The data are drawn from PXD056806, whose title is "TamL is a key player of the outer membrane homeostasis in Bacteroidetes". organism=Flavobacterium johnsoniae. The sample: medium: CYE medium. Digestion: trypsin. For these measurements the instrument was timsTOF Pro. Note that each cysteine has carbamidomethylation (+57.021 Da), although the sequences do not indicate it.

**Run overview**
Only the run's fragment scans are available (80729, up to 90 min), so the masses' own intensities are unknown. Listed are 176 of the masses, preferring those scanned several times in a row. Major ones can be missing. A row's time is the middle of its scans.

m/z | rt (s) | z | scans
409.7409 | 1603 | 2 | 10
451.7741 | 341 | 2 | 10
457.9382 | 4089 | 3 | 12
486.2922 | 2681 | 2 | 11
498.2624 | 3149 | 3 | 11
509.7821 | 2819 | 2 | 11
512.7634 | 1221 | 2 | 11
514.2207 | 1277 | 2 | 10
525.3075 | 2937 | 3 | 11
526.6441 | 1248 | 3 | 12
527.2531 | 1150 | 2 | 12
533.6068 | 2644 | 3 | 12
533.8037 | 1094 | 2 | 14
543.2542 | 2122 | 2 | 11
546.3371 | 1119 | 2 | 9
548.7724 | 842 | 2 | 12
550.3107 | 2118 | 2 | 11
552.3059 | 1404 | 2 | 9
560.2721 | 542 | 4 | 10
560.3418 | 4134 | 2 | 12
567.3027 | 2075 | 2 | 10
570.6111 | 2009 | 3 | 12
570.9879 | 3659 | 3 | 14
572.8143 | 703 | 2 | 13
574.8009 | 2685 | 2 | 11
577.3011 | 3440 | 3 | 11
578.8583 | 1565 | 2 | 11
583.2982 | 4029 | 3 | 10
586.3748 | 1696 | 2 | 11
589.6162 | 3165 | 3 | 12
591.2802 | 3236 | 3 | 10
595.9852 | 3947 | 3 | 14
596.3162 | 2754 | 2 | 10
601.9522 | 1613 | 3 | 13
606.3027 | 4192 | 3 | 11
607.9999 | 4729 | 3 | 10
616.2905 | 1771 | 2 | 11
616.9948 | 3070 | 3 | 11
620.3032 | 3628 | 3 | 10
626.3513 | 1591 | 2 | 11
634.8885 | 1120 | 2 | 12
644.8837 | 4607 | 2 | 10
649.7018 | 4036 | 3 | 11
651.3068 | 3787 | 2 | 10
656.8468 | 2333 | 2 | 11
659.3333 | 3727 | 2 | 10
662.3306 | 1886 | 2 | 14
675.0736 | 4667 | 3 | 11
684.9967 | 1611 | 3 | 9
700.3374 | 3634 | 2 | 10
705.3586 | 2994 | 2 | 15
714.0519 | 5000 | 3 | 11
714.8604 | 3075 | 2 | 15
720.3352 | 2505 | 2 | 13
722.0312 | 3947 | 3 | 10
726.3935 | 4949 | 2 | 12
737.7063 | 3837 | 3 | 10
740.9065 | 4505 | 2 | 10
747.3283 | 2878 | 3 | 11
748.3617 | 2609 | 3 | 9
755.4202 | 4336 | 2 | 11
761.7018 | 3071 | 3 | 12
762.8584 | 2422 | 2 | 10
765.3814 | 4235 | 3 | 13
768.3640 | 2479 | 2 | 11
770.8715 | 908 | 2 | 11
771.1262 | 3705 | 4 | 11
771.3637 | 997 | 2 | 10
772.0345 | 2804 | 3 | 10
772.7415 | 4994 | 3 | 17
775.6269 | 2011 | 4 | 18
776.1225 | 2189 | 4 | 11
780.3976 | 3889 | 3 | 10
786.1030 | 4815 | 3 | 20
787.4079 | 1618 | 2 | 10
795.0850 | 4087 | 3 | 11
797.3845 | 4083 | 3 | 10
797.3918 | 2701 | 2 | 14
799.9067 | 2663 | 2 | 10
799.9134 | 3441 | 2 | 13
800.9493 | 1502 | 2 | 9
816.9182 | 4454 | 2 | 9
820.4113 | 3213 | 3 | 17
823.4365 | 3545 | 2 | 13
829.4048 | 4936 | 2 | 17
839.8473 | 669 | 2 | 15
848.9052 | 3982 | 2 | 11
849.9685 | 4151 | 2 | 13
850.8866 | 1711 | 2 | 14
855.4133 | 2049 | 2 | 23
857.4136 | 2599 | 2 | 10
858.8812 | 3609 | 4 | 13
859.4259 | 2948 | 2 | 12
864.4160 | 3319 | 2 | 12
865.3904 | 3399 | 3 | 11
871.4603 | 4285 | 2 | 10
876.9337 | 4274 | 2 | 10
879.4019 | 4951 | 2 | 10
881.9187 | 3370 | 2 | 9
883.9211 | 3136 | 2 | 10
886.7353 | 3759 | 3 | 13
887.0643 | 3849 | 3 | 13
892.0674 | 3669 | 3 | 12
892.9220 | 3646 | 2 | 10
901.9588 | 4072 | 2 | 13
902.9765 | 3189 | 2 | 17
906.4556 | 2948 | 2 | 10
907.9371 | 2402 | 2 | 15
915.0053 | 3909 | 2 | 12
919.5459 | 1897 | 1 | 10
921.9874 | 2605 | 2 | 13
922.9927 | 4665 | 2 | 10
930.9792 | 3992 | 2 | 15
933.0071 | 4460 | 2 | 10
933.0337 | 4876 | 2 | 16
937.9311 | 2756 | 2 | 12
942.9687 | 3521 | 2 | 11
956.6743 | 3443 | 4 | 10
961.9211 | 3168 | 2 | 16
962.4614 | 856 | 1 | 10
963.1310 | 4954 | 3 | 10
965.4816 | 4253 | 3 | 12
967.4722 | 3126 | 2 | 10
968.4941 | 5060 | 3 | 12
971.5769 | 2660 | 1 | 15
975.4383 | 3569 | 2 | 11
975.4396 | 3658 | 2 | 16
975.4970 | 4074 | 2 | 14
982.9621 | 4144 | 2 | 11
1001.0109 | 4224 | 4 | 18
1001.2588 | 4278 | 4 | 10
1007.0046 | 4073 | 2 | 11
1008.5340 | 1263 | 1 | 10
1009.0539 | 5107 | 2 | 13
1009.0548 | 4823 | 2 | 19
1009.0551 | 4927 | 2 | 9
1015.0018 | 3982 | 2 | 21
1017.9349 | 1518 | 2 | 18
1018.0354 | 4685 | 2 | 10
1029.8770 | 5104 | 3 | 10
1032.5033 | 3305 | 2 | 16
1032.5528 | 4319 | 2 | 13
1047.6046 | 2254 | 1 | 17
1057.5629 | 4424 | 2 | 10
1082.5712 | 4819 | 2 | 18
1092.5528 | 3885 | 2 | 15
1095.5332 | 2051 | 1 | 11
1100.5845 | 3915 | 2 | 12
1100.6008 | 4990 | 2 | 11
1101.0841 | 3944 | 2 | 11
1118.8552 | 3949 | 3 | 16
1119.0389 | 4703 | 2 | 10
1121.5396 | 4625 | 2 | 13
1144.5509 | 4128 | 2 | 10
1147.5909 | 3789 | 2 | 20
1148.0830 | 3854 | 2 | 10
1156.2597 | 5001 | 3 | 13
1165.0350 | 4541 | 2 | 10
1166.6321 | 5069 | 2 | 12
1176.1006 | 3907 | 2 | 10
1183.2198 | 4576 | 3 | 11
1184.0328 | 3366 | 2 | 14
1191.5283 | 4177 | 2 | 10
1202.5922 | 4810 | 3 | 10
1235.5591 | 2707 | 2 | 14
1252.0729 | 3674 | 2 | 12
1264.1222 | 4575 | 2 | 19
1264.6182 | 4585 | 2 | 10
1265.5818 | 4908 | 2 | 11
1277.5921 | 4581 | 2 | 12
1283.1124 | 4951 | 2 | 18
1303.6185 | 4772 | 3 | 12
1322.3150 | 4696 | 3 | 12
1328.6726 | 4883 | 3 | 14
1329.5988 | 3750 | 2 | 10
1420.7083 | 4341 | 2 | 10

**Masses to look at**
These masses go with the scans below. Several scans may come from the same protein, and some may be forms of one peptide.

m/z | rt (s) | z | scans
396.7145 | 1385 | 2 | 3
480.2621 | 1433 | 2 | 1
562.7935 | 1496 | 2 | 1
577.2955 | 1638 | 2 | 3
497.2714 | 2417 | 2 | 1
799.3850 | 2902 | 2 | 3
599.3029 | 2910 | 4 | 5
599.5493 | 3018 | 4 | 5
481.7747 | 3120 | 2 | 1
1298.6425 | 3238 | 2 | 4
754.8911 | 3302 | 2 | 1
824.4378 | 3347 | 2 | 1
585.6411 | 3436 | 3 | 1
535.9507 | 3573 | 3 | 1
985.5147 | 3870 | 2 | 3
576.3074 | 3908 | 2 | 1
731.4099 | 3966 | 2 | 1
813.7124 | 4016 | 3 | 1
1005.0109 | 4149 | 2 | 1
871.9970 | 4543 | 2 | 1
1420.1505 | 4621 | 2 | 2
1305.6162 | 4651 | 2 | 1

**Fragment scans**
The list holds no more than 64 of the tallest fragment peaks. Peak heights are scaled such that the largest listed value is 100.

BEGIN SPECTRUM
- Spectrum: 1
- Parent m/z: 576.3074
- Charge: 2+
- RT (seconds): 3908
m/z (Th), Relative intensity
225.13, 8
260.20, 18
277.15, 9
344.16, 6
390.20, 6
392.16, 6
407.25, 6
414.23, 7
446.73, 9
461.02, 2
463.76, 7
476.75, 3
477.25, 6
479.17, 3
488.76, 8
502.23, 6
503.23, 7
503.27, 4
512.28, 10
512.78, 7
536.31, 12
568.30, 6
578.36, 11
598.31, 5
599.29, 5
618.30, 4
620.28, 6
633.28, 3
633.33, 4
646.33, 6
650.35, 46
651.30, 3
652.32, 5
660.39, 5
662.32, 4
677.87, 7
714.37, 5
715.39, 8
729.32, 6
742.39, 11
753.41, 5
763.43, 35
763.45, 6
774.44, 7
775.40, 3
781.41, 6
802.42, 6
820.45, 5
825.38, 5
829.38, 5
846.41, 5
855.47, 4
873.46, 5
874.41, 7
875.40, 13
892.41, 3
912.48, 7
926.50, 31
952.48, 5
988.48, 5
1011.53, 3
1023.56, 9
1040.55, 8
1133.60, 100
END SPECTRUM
Peaks accounted for: 260.20 is y2 | 390.20 is internal EFL | 463.76 is y7(2+) | 503.27 is y8-H2O(2+) | 512.28 is y8(2+) | 536.31 is y4 | 598.31 is b5-H2O | 599.29 is b5-NH3 | 633.33 is y5-NH3 | 650.35 is y5 | 763.43 is y6 | 874.41 is b7-H2O | 875.40 is b7-NH3 | 892.41 is b7 | 926.50 is y7 | 988.48 is b8-NH3 | 1023.56 is y8
Plausible peptides:
- QPYINEFLK (0.99)
Source protein: SusC-like TonB-dependent receptor (Fjoh_2894, A5FFV0)

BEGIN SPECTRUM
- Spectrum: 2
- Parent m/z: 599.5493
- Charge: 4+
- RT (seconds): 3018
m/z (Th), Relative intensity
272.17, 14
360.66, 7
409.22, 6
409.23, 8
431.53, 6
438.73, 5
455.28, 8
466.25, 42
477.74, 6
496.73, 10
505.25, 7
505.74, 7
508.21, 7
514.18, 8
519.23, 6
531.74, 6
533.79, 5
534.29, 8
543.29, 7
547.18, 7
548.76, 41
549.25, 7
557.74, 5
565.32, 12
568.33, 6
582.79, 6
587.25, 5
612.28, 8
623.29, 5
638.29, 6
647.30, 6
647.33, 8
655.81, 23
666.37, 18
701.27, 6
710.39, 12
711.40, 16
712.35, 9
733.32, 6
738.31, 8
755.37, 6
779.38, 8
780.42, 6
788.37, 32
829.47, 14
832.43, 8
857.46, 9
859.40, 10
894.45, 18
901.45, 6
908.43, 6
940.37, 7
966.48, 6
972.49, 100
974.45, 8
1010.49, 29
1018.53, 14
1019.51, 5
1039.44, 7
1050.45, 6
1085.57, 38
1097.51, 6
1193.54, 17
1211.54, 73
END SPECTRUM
Peaks accounted for: 272.17 is y2 | 409.23 is y3 | 438.73 is y9-H2O(2+) | 455.28 is b4 | 466.25 is y4 | 477.74 is b9-H2O(2+) | 496.73 is y10-NH3(2+) | 505.25 is y10(2+) | 534.29 is b10-H2O(2+) | 543.29 is b10(2+) | 548.76 is y11(2+) | 565.32 is y5 | 647.30 is y13-NH3(2+) | 655.81 is y13(2+) | 666.37 is y6 | 710.39 is b7 | 712.35 is y14(2+) | 780.42 is y7 | 829.47 is a8 | 857.46 is b8 | 894.45 is y9 | 972.49 is b9 | 1085.57 is b10 | 1097.51 is y21-NH3(2+) | 1193.54 is y12-H2O | 1211.54 is y12
Plausible peptides:
- LANRPSAFDLVDSN(deam)GGNTVGHPR (0.98)
Source protein: SusC-like TonB-dependent receptor (Fjoh_2894, A5FFV0)

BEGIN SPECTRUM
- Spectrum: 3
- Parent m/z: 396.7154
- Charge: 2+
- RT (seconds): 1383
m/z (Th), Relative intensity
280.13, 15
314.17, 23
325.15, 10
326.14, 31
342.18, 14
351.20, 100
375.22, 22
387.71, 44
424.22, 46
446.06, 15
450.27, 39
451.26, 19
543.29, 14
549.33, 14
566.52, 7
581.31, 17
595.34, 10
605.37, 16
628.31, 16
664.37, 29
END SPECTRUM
Peaks accounted for: 325.15 is b3-H2O | 326.14 is b3-NH3 | 351.20 is y3 | 387.71 is prec-H2O(2+) | 424.22 is b4-H2O | 450.27 is y4 | 628.31 is b6-H2O | 664.37 is y6
Plausible peptides:
- QDVVFGK (0.95)
Source protein: SusC-like TonB-dependent receptor (Fjoh_2894, A5FFV0)

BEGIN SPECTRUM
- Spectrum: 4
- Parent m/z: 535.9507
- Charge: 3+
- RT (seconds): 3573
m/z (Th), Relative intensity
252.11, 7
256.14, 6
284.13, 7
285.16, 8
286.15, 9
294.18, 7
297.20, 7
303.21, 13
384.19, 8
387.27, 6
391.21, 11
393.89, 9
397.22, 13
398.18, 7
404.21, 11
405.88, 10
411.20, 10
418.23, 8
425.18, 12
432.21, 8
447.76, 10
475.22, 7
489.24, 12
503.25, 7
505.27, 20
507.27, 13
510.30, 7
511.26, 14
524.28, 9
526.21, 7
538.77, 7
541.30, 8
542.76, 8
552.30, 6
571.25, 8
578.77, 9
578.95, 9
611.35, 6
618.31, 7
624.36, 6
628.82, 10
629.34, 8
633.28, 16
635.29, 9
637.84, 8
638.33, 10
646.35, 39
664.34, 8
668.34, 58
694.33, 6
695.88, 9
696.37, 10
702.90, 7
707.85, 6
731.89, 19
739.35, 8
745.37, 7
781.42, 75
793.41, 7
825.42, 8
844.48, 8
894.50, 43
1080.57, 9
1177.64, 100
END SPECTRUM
Peaks accounted for: 285.16 is internal AVN | 303.21 is y2 | 391.21 is y6(2+) | 397.22 is internal PWL | 398.18 is internal NPW | 411.20 is b5-H2O | 447.76 is y7(2+) | 505.27 is y4 | 637.84 is y10-NH3(2+) | 646.35 is y10(2+) | 668.34 is y5 | 694.33 is b7-H2O | 695.88 is y11(2+) | 707.85 is b13-NH3(2+) | 781.42 is y6 | 825.42 is b8 | 894.50 is y7 | 1080.57 is y8 | 1177.64 is y9
Plausible peptides:
- GSAVNPWLIYSDKR (0.99)
Source protein: SusC-like TonB-dependent receptor (Fjoh_2894, A5FFV0)

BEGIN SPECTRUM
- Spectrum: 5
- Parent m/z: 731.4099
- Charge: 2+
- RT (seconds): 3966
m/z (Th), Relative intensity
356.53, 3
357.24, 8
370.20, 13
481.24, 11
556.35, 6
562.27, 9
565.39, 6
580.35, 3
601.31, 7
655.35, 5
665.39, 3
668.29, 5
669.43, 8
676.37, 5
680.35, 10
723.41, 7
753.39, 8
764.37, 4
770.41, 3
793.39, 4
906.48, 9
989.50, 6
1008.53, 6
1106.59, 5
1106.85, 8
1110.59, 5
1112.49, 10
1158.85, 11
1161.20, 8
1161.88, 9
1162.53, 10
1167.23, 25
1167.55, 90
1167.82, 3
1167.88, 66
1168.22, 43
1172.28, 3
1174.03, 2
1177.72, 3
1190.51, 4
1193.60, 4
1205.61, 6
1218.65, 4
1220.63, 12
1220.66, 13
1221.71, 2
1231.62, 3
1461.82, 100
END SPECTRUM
Peaks accounted for: 556.35 is b5 | 601.31 is b10-NH3(2+) | 669.43 is b6 | 793.39 is y6 | 906.48 is y7 | 989.50 is y8-H2O | 1106.59 is y9 | 1218.65 is b10 | 1220.63 is y10 | 1461.82 is prec
Plausible peptides:
- LKNVTLSWEFPK (0.90)
Source protein: SusC-like TonB-dependent receptor (Fjoh_2894, A5FFV0)

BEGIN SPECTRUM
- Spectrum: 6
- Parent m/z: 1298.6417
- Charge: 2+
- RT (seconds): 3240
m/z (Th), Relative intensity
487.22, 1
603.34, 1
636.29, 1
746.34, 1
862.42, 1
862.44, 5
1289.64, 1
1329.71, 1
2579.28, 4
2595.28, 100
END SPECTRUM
Peaks accounted for: 603.34 is y5 | 746.34 is b7-NH3 | 862.44 is b8 | 1289.64 is prec-NH3(2+) | 2595.28 is prec
Plausible peptides:
- IYEGSNVVGAYNAGVGNNVNSQIQK as its M+1 isotope (0.35)
- IYEGSNVVGAYNAGVGNNVN(deam)SQIQK (0.05)
- IYEGSNVVGAYNAGVGN(deam)NVNSQIQK (0.05)
- IYEGSNVVGAYNAGVGNN(deam)VNSQIQK (0.05)
Source protein: SusC-like TonB-dependent receptor (Fjoh_2894, A5FFV0), if the peptide is right

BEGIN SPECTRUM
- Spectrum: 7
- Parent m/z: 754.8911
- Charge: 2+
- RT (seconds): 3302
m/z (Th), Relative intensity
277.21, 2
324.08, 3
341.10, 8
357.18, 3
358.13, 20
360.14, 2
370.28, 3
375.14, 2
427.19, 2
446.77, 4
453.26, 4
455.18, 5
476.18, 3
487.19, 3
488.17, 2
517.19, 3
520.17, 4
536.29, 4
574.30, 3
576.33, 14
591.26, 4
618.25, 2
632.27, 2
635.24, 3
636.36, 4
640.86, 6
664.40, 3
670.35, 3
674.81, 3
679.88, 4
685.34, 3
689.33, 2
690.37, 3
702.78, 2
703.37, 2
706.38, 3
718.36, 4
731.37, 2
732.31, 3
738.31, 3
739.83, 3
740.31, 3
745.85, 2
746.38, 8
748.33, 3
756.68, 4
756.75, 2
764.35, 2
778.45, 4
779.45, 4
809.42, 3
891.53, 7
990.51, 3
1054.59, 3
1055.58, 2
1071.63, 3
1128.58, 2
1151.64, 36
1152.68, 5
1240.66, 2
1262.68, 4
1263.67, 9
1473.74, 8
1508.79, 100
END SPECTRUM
Peaks accounted for: 341.10 is b3-NH3 | 357.18 is internal INE | 358.13 is b3 | 370.28 is y3-H2O | 427.19 is a4 | 455.18 is b4 | 576.33 is y9(2+) | 618.25 is b5 | 664.40 is y5 | 746.38 is prec-NH3(2+) | 778.45 is y6 | 891.53 is y7 | 1054.59 is y8 | 1151.64 is y9 | 1262.68 is y10-NH3
Plausible peptides:
- NDQPYINEFLKK (0.90)
Source protein: SusC-like TonB-dependent receptor (Fjoh_2894, A5FFV0)

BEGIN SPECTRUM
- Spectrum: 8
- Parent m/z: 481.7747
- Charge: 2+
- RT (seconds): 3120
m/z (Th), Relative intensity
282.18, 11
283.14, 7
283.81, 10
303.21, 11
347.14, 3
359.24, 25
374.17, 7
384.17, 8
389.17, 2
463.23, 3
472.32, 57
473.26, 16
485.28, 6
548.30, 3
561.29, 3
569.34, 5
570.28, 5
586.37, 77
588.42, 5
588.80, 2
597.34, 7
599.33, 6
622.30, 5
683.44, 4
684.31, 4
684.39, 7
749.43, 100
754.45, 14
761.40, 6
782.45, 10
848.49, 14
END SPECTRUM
Peaks accounted for: 359.24 is y3 | 472.32 is y4 | 473.26 is prec-NH3(2+) | 569.34 is y5-NH3 | 586.37 is y5 | 749.43 is y6 | 848.49 is y7
Plausible peptides:
- GGVYNILAR (0.99)
Source protein: SusC-like TonB-dependent receptor (Fjoh_2894, A5FFV0)

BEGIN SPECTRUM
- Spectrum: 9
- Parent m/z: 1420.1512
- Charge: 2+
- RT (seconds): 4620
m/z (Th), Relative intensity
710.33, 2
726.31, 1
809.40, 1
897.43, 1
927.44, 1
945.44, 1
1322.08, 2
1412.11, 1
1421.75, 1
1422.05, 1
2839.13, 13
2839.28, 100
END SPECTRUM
Peaks accounted for: 710.33 is y5 | 809.40 is y6 | 2839.28 is prec
Plausible peptides:
- TVPSYSQYDILNSQESMSVFQEMR (0.60)
Source protein: SusC-like TonB-dependent receptor (Fjoh_2894, A5FFV0), if the peptide is right

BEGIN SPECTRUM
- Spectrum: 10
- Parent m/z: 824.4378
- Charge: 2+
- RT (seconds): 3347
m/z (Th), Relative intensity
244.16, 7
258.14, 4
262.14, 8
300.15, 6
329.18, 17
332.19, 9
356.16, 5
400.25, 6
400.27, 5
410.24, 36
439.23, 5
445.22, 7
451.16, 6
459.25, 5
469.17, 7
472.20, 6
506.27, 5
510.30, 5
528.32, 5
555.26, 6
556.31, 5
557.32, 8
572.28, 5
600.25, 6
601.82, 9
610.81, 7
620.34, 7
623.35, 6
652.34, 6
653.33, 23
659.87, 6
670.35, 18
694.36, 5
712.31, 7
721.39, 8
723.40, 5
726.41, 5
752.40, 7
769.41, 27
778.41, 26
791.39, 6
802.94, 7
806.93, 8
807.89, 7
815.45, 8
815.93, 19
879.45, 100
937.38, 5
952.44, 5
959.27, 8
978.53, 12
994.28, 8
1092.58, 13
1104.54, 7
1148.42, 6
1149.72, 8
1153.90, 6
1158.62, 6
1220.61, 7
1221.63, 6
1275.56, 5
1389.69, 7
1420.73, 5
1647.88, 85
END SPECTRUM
Peaks accounted for: 329.18 is b4 | 410.24 is b5-H2O | 528.32 is a6 | 556.31 is b6 | 601.82 is y12-H2O(2+) | 610.81 is y12(2+) | 620.34 is y6 | 652.34 is b7-H2O | 653.33 is b7-NH3 | 670.35 is b7 | 721.39 is y7 | 752.40 is b8-NH3 | 769.41 is b8 | 778.41 is y8 | 815.93 is prec-NH3(2+) | 879.45 is y9 | 978.53 is y10 | 1092.58 is y11 | 1220.61 is y12 | 1420.73 is y14 | 1647.88 is prec
Plausible peptides:
- AGVTVQNVTGTFGTAPK (0.99)
Source protein: SusC-like TonB-dependent receptor (Fjoh_2894, A5FFV0)

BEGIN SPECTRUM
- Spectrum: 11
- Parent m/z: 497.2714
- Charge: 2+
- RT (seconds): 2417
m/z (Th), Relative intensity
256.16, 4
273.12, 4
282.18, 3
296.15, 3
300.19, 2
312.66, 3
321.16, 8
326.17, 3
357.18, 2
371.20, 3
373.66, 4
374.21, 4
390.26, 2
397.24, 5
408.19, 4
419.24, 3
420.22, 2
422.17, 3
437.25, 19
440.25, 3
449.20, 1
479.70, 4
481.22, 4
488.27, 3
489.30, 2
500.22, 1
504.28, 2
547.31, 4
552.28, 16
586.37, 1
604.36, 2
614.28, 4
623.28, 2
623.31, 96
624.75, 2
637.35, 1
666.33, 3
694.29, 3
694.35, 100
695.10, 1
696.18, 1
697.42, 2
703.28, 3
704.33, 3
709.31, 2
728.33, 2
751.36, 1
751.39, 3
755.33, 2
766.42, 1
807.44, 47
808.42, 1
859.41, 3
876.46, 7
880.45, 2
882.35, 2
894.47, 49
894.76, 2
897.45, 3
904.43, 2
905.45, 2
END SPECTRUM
Peaks accounted for: 282.18 is b3-H2O | 300.19 is b3 | 321.16 is y2-NH3 | 419.24 is y3-H2O | 420.22 is y3-NH3 | 437.25 is y3 | 449.20 is internal ADVY | 488.27 is prec-H2O(2+) | 552.28 is y4 | 623.31 is y5 | 694.35 is y6 | 807.44 is y7 | 876.46 is y8-H2O | 894.47 is y8
Plausible peptides:
- VSLAADVYR (0.99)
Source protein: SusC-like TonB-dependent receptor (Fjoh_2894, A5FFV0)

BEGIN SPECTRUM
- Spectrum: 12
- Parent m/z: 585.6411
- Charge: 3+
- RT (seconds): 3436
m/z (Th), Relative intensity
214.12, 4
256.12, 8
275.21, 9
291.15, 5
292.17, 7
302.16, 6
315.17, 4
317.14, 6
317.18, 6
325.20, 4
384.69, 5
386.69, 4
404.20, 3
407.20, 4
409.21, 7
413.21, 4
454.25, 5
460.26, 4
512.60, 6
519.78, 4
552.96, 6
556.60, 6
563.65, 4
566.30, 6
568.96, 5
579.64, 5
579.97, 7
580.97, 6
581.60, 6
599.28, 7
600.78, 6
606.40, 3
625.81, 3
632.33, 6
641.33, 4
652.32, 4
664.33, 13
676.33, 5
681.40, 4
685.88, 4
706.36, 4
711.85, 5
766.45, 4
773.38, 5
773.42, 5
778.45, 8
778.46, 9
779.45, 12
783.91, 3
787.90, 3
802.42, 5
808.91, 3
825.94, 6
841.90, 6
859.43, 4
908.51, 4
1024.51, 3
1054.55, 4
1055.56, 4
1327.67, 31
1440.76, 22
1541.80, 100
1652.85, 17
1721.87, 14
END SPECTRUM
Peaks accounted for: 214.12 is b2 | 275.21 is y2 | 292.17 is internal YK | 315.17 is b3 | 454.25 is y7-H2O(2+) | 579.64 is prec-H2O(3+) | 579.97 is prec-NH3(3+) | 664.33 is y10(2+) | 681.40 is y5 | 778.45 is y6 | 1054.55 is y8 | 1055.56 is y8 isotope | 1327.67 is y10 | 1440.76 is y11 | 1541.80 is y12
Plausible peptides:
- NVTLSWEFPKDYKK (0.99)
Source protein: SusC-like TonB-dependent receptor (Fjoh_2894, A5FFV0)

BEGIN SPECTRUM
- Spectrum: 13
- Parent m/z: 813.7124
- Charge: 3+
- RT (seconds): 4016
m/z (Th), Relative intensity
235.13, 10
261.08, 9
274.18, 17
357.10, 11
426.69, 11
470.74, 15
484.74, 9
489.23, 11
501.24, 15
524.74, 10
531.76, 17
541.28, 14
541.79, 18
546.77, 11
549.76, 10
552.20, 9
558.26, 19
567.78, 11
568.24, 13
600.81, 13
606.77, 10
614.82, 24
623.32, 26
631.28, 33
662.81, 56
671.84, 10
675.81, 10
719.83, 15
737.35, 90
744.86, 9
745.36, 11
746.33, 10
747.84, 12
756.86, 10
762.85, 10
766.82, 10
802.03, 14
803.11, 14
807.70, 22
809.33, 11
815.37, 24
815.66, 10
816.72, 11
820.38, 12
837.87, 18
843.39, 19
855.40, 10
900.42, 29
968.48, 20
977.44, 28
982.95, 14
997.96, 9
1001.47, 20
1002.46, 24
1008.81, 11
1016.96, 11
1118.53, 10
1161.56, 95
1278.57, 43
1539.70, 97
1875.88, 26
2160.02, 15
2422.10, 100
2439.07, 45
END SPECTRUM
Peaks accounted for: 261.08 is b2-NH3 | 274.18 is y2 | 489.23 is b8(2+) | 501.24 is y8(2+) | 558.26 is y9(2+) | 623.32 is y5 | 631.28 is y10-NH3(2+) | 662.81 is b11(2+) | 719.83 is b12(2+) | 737.35 is y6 | 807.70 is prec-H2O(3+) | 843.39 is b14-NH3(2+) | 900.42 is y7 | 977.44 is b8 | 1001.47 is y8 | 1016.96 is b17-H2O(2+) | 1161.56 is b10 | 1278.57 is y10 | 1539.70 is b13
Plausible peptides:
- NYGERDLEIAYNTYNFSDVR (0.90)
Source protein: SusC-like TonB-dependent receptor (Fjoh_2894, A5FFV0)

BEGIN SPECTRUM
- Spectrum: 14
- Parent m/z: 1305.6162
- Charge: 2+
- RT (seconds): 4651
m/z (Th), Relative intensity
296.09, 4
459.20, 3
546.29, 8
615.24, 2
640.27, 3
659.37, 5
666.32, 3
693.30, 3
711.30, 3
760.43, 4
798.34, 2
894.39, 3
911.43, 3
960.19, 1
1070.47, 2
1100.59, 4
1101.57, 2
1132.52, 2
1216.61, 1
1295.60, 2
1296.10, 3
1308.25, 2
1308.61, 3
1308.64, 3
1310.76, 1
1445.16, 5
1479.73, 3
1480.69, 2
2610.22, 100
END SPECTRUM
Peaks accounted for: 459.20 is b4-H2O | 546.29 is y5 | 640.27 is b5 | 659.37 is y6 | 693.30 is b6-H2O | 711.30 is b6 | 760.43 is y7 | 798.34 is b7 | 894.39 is b8-NH3 | 911.43 is b8 | 1100.59 is y10 | 1132.52 is y20-NH3(2+) | 1479.73 is y13 | 2610.22 is prec
Plausible peptides:
- NNTFYASLGYYTDPGWTLADNVK (0.45)
- NNTFYASLGYYTDPGWTIADNVK (0.45)
These differ only by I and L, which have the same mass.
Source protein: SusC-like TonB-dependent receptor (Fjoh_2894, A5FFV0)

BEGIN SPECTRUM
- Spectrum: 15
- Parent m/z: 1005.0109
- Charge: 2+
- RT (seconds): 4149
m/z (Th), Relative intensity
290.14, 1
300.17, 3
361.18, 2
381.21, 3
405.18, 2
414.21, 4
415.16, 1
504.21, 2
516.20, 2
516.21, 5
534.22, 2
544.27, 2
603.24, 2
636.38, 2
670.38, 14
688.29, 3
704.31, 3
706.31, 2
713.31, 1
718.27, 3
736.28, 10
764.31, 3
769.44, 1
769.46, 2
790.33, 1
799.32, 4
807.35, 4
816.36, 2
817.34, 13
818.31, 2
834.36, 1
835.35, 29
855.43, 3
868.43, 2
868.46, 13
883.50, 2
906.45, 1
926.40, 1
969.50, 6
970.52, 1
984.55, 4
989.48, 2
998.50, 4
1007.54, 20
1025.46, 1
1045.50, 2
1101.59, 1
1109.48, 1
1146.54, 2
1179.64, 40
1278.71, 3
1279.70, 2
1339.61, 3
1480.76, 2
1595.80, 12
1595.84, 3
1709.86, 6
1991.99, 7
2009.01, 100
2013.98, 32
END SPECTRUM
Peaks accounted for: 290.14 is y2 | 300.17 is b2 | 361.18 is y3 | 414.21 is b3 | 670.38 is y6 | 769.46 is y7 | 855.43 is y16(2+) | 883.50 is y8 | 926.40 is b8 | 984.55 is y9 | 1025.46 is b9 | 1109.48 is b10-NH3 | 1179.64 is y11-H2O | 1339.61 is b12 | 1480.76 is y14-H2O | 1595.80 is y15 | 1709.86 is y16 | 2009.01 is prec
Plausible peptides:
- WINPGDENVTNVPVIADR (0.99)
Source protein: SusC-like TonB-dependent receptor (Fjoh_2894, A5FFV0)

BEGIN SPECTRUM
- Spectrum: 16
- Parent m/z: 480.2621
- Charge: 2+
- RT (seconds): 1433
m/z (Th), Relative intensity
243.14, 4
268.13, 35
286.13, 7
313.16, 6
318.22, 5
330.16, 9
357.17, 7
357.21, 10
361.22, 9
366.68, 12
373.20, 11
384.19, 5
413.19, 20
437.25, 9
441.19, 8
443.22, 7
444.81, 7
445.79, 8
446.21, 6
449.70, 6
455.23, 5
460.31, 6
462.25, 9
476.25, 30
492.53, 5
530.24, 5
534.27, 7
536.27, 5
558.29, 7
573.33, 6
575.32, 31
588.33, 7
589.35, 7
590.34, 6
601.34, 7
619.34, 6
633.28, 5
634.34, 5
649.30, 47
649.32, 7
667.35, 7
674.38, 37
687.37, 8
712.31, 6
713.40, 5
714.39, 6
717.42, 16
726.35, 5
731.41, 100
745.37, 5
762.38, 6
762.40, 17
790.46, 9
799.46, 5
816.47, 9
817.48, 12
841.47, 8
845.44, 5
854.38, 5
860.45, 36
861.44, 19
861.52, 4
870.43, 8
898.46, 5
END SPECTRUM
Peaks accounted for: 268.13 is b3-H2O | 361.22 is y3 | 476.25 is y4 | 558.29 is y5-NH3 | 575.32 is y5 | 674.38 is y6 | 713.40 is y7-H2O | 714.39 is y7-NH3 | 731.41 is y7 | 860.45 is y8
Plausible peptides:
- VEGVVDVSR (0.99)
Source protein: SusC-like TonB-dependent receptor (Fjoh_2894, A5FFV0)

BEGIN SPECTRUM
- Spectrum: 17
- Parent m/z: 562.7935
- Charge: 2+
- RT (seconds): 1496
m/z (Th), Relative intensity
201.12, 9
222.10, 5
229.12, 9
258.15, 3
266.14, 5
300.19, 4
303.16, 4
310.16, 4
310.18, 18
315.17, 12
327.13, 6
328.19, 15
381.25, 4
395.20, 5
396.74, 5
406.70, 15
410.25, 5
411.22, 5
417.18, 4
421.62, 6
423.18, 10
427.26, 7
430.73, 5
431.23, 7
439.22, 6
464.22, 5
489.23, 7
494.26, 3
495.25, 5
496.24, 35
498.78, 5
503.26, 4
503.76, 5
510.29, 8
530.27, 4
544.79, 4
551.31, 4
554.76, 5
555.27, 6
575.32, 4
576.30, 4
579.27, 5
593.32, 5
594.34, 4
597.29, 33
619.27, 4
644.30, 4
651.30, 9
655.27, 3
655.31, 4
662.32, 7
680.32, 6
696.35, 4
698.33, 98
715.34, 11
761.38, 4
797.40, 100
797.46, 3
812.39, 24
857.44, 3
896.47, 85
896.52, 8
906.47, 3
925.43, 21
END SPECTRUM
Peaks accounted for: 201.12 is a2 | 229.12 is b2 | 258.15 is y2-H2O | 300.19 is a3 | 310.18 is b3-H2O | 328.19 is b3 | 423.18 is internal TTGY | 427.26 is b4 | 439.22 is y3 | 496.24 is y4 | 510.29 is b5-H2O | 579.27 is y5-H2O | 597.29 is y5 | 680.32 is y6-H2O | 698.33 is y6 | 797.40 is y7 | 896.47 is y8
Plausible peptides:
- EVVVTTGYEK (0.99)
Source protein: SusC-like TonB-dependent receptor (Fjoh_2894, A5FFV0)
Probably co-isolated: TVNPANYGYK [z=2] - 315.17 is b3 | 644.30 is y5 | 715.34 is y6 | 812.39 is y7

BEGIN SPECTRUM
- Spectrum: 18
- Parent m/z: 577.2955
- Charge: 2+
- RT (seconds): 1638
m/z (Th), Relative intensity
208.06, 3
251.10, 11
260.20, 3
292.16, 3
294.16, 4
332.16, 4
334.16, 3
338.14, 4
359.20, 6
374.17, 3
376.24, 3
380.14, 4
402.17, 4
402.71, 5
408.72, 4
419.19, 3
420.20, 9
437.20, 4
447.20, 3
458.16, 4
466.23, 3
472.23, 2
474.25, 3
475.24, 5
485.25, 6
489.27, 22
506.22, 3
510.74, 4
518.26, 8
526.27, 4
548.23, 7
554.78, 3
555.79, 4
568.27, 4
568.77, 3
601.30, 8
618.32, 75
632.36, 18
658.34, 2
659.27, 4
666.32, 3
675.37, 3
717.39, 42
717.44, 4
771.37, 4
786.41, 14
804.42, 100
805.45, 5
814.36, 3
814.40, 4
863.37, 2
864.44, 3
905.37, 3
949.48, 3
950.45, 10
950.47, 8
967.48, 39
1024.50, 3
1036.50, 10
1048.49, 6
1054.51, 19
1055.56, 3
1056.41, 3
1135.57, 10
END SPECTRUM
Peaks accounted for: 251.10 is internal SY | 332.16 is b3-H2O | 359.20 is y6(2+) | 402.71 is y7(2+) | 419.19 is b4-H2O | 437.20 is b4 | 475.24 is y8-H2O(2+) | 489.27 is y4 | 518.26 is b5-H2O | 601.30 is y5-NH3 | 618.32 is y5 | 717.39 is y6 | 786.41 is y7-H2O | 804.42 is y7 | 863.37 is b8-NH3 | 949.48 is y8-H2O | 950.45 is y8-NH3 | 967.48 is y8 | 1036.50 is y9-H2O | 1054.51 is y9
Plausible peptides:
- VSYSVENTVR (0.99)
Source protein: SusC-like TonB-dependent receptor (Fjoh_2894, A5FFV0)

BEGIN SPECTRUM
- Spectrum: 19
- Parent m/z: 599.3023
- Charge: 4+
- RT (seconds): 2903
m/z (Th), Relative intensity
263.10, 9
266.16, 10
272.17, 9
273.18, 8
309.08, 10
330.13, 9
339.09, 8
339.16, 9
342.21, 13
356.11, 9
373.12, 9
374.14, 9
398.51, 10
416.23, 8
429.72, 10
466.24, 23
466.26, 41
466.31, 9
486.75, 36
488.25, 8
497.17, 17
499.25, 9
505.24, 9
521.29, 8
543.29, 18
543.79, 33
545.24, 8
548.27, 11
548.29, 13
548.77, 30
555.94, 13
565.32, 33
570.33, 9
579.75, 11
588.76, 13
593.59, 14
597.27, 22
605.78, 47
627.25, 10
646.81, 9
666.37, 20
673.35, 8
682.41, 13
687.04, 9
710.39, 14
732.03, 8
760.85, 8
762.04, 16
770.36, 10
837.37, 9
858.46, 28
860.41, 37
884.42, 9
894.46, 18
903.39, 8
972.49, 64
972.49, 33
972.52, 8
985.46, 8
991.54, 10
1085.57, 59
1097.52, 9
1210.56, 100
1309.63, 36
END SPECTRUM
Against scan 2, the neutral mass is about 0.99 Da lighter. The peaks in common include scan 2's b9, b10, b10(2+), y2, y4, y5, y6 and y9. Shifted by that mass, divided by the ion's charge: that scan's y11(2+) to 548.27, y12 to 1210.56.
Peaks accounted for: 263.10 is internal FD | 272.17 is y2 | 466.26 is y4 | 486.75 is b9(2+) | 543.29 is b10(2+) | 548.27 is y11(2+) | 548.29 is y5-NH3 | 565.32 is y5 | 597.27 is y12-NH3(2+) | 605.78 is y12(2+) | 646.81 is y13-NH3(2+) | 666.37 is y6 | 710.39 is b7 | 760.85 is y15-NH3(2+) | 894.46 is y9 | 972.49 is b9 | 1085.57 is b10 | 1210.56 is y12 | 1309.63 is y13
Plausible peptides:
- LANRPSAFDLVDSNGGNTVGHPR (0.90)
Source protein: SusC-like TonB-dependent receptor (Fjoh_2894, A5FFV0)

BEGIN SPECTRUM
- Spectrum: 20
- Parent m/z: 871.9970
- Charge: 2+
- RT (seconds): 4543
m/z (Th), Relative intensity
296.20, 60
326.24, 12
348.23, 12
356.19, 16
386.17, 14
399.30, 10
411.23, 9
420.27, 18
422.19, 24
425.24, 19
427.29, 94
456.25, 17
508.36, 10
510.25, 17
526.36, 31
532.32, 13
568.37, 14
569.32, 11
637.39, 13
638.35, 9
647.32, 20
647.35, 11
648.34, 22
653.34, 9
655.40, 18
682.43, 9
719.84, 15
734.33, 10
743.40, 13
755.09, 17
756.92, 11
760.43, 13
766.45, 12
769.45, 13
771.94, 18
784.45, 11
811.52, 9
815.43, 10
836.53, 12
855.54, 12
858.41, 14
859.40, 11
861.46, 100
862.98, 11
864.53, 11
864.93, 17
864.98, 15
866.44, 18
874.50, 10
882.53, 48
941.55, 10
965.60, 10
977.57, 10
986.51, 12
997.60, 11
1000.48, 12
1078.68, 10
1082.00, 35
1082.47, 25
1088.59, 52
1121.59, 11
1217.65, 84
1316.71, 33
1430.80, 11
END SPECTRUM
Peaks accounted for: 296.20 is b3-H2O | 399.30 is a4 | 427.29 is b4 | 456.25 is internal IVEN | 508.36 is b5-H2O | 526.36 is b5 | 637.39 is b6-H2O | 647.35 is y6 | 655.40 is b6 | 743.40 is y7-NH3 | 760.43 is y7 | 769.45 is b7 | 771.94 is y14(2+) | 861.46 is y8 | 864.53 is b8-H2O | 882.53 is b8 | 1088.59 is y10 | 1217.65 is y11 | 1316.71 is y12
Plausible peptides:
- VTIIVENLTLDNALSK (0.99)
Source protein: SusC-like TonB-dependent receptor (Fjoh_2894, A5FFV0)

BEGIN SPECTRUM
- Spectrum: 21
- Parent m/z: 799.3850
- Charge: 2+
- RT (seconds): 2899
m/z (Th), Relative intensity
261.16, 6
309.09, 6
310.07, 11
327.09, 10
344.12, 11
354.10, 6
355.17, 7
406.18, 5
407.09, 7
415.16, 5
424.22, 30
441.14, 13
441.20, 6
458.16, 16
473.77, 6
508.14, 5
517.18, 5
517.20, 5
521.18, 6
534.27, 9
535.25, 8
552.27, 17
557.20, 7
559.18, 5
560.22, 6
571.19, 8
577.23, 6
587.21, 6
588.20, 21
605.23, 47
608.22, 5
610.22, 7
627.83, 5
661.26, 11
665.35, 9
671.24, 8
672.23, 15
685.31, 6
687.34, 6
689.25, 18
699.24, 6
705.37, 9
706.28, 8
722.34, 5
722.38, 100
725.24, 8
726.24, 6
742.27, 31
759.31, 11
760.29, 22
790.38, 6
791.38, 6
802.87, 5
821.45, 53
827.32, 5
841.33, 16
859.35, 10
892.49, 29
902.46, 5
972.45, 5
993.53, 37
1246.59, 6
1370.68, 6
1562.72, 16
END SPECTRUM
Peaks accounted for: 261.16 is y2 | 327.09 is b3-NH3 | 344.12 is b3 | 424.22 is y3 | 441.14 is b4-NH3 | 458.16 is b4 | 535.25 is y4-NH3 | 552.27 is y4 | 587.21 is b5-H2O | 588.20 is b5-NH3 | 605.23 is b5 | 627.83 is y11(2+) | 665.35 is y5 | 689.25 is b6-NH3 | 706.28 is b6 | 722.38 is y6 | 759.31 is b7-H2O | 760.29 is b7-NH3 | 790.38 is prec-H2O(2+) | 821.45 is y7 | 859.35 is b8-NH3 | 892.49 is y8 | 993.53 is y9
Plausible peptides:
- NNDNFTAVGIQYNK (0.99)
Source protein: SusC-like TonB-dependent receptor (Fjoh_2894, A5FFV0)

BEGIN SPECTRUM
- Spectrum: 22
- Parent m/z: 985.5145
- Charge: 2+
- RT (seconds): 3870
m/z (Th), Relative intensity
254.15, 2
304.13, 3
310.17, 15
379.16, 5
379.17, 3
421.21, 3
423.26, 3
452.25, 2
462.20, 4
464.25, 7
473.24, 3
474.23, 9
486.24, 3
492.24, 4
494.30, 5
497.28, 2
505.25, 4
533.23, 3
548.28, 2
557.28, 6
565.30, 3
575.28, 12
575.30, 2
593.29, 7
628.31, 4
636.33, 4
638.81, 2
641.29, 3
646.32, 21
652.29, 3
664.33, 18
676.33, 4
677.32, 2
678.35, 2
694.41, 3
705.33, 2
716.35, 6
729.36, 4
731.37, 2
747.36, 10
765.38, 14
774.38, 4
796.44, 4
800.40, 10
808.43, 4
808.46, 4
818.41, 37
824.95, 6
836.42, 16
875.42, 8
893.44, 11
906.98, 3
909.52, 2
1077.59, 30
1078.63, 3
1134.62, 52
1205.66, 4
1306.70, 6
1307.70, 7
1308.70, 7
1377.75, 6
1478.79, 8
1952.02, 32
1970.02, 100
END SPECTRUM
Peaks accounted for: 304.13 is b3-H2O | 310.17 is y2 | 379.16 is b4 | 421.21 is internal SYGL | 423.26 is y3 | 464.25 is a5 | 474.23 is b5-H2O | 492.24 is b5 | 494.30 is y4 | 565.30 is a6 | 575.28 is b6-H2O | 593.29 is b6 | 636.33 is a7 | 646.32 is b7-H2O | 664.33 is b7 | 694.41 is y6 | 731.37 is y15-NH3(2+) | 747.36 is b8-H2O | 765.38 is b8 | 796.44 is y16(2+) | 808.46 is y7 | 818.41 is b9-H2O | 824.95 is y17(2+) | 836.42 is b9 | 875.42 is b10-H2O | 893.44 is b10 | 909.52 is y8 | 1077.59 is y10 | 1134.62 is y11 | 1205.66 is y12 | 1306.70 is y13 | 1307.70 is y13 isotope | 1308.70 is y13 2nd isotope | 1377.75 is y14 | 1478.79 is y15 | 1970.02 is prec
Plausible peptides:
- ASYGLTATAGPATNSLAIYK (0.99)
Source protein: SusC-like TonB-dependent receptor (Fjoh_2894, A5FFV0)

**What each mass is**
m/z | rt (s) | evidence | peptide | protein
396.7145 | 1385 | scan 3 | QDVVFGK | SusC-like TonB-dependent receptor (A5FFV0)
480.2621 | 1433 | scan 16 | VEGVVDVSR | SusC-like TonB-dependent receptor (A5FFV0)
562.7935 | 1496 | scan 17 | EVVVTTGYEK | SusC-like TonB-dependent receptor (A5FFV0)
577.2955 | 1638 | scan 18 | VSYSVENTVR | SusC-like TonB-dependent receptor (A5FFV0)
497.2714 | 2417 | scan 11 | VSLAADVYR | SusC-like TonB-dependent receptor (A5FFV0)
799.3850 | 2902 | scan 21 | NNDNFTAVGIQYNK | SusC-like TonB-dependent receptor (A5FFV0)
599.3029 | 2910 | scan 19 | LANRPSAFDLVDSNGGNTVGHPR | SusC-like TonB-dependent receptor (A5FFV0)
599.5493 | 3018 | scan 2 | LANRPSAFDLVDSN(deam)GGNTVGHPR | SusC-like TonB-dependent receptor (A5FFV0)
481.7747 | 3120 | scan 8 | GGVYNILAR | SusC-like TonB-dependent receptor (A5FFV0)
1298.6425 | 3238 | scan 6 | IYEGSNVVGAYNAGVGNNVNSQIQK as its M+1 isotope (only a guess) | SusC-like TonB-dependent receptor (A5FFV0), if the peptide is right
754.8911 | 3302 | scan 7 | NDQPYINEFLKK | SusC-like TonB-dependent receptor (A5FFV0)
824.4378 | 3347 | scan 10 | AGVTVQNVTGTFGTAPK | SusC-like TonB-dependent receptor (A5FFV0)
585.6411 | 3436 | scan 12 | NVTLSWEFPKDYKK | SusC-like TonB-dependent receptor (A5FFV0)
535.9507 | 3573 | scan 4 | GSAVNPWLIYSDKR | SusC-like TonB-dependent receptor (A5FFV0)
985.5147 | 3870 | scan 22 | ASYGLTATAGPATNSLAIYK | SusC-like TonB-dependent receptor (A5FFV0)
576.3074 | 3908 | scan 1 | QPYINEFLK | SusC-like TonB-dependent receptor (A5FFV0)
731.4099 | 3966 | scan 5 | LKNVTLSWEFPK | SusC-like TonB-dependent receptor (A5FFV0)
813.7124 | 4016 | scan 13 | NYGERDLEIAYNTYNFSDVR | SusC-like TonB-dependent receptor (A5FFV0)
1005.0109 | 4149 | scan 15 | WINPGDENVTNVPVIADR | SusC-like TonB-dependent receptor (A5FFV0)
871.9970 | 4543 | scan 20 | VTIIVENLTLDNALSK | SusC-like TonB-dependent receptor (A5FFV0)
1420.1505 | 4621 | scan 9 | TVPSYSQYDILNSQESMSVFQEMR (uncertain) | SusC-like TonB-dependent receptor (A5FFV0), if the peptide is right
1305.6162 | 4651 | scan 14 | NNTFYASLGYYTDPGWTLADNVK (I or L uncertain) | SusC-like TonB-dependent receptor (A5FFV0)

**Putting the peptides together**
- Scans 1, 2, 3, 4, 5, 7, 8, 10, 11, 12, 13, 14, 15, 16, 17, 18, 19, 20, 21 and 22: 19 peptides of SusC-like TonB-dependent receptor (Fjoh_2894, A5FFV0). These scans cover residues 47-62, 221-230, 250-258, 265-281, 376-385, 425-433, 449-460, 491-513, 552-558, 740-753, 852-871, 918-926, 991-1013, 1118-1135, 1140-1159, 1168-1183 and 1194-1207 of its 1237 residues. Scans 6 and 9 may belong here too.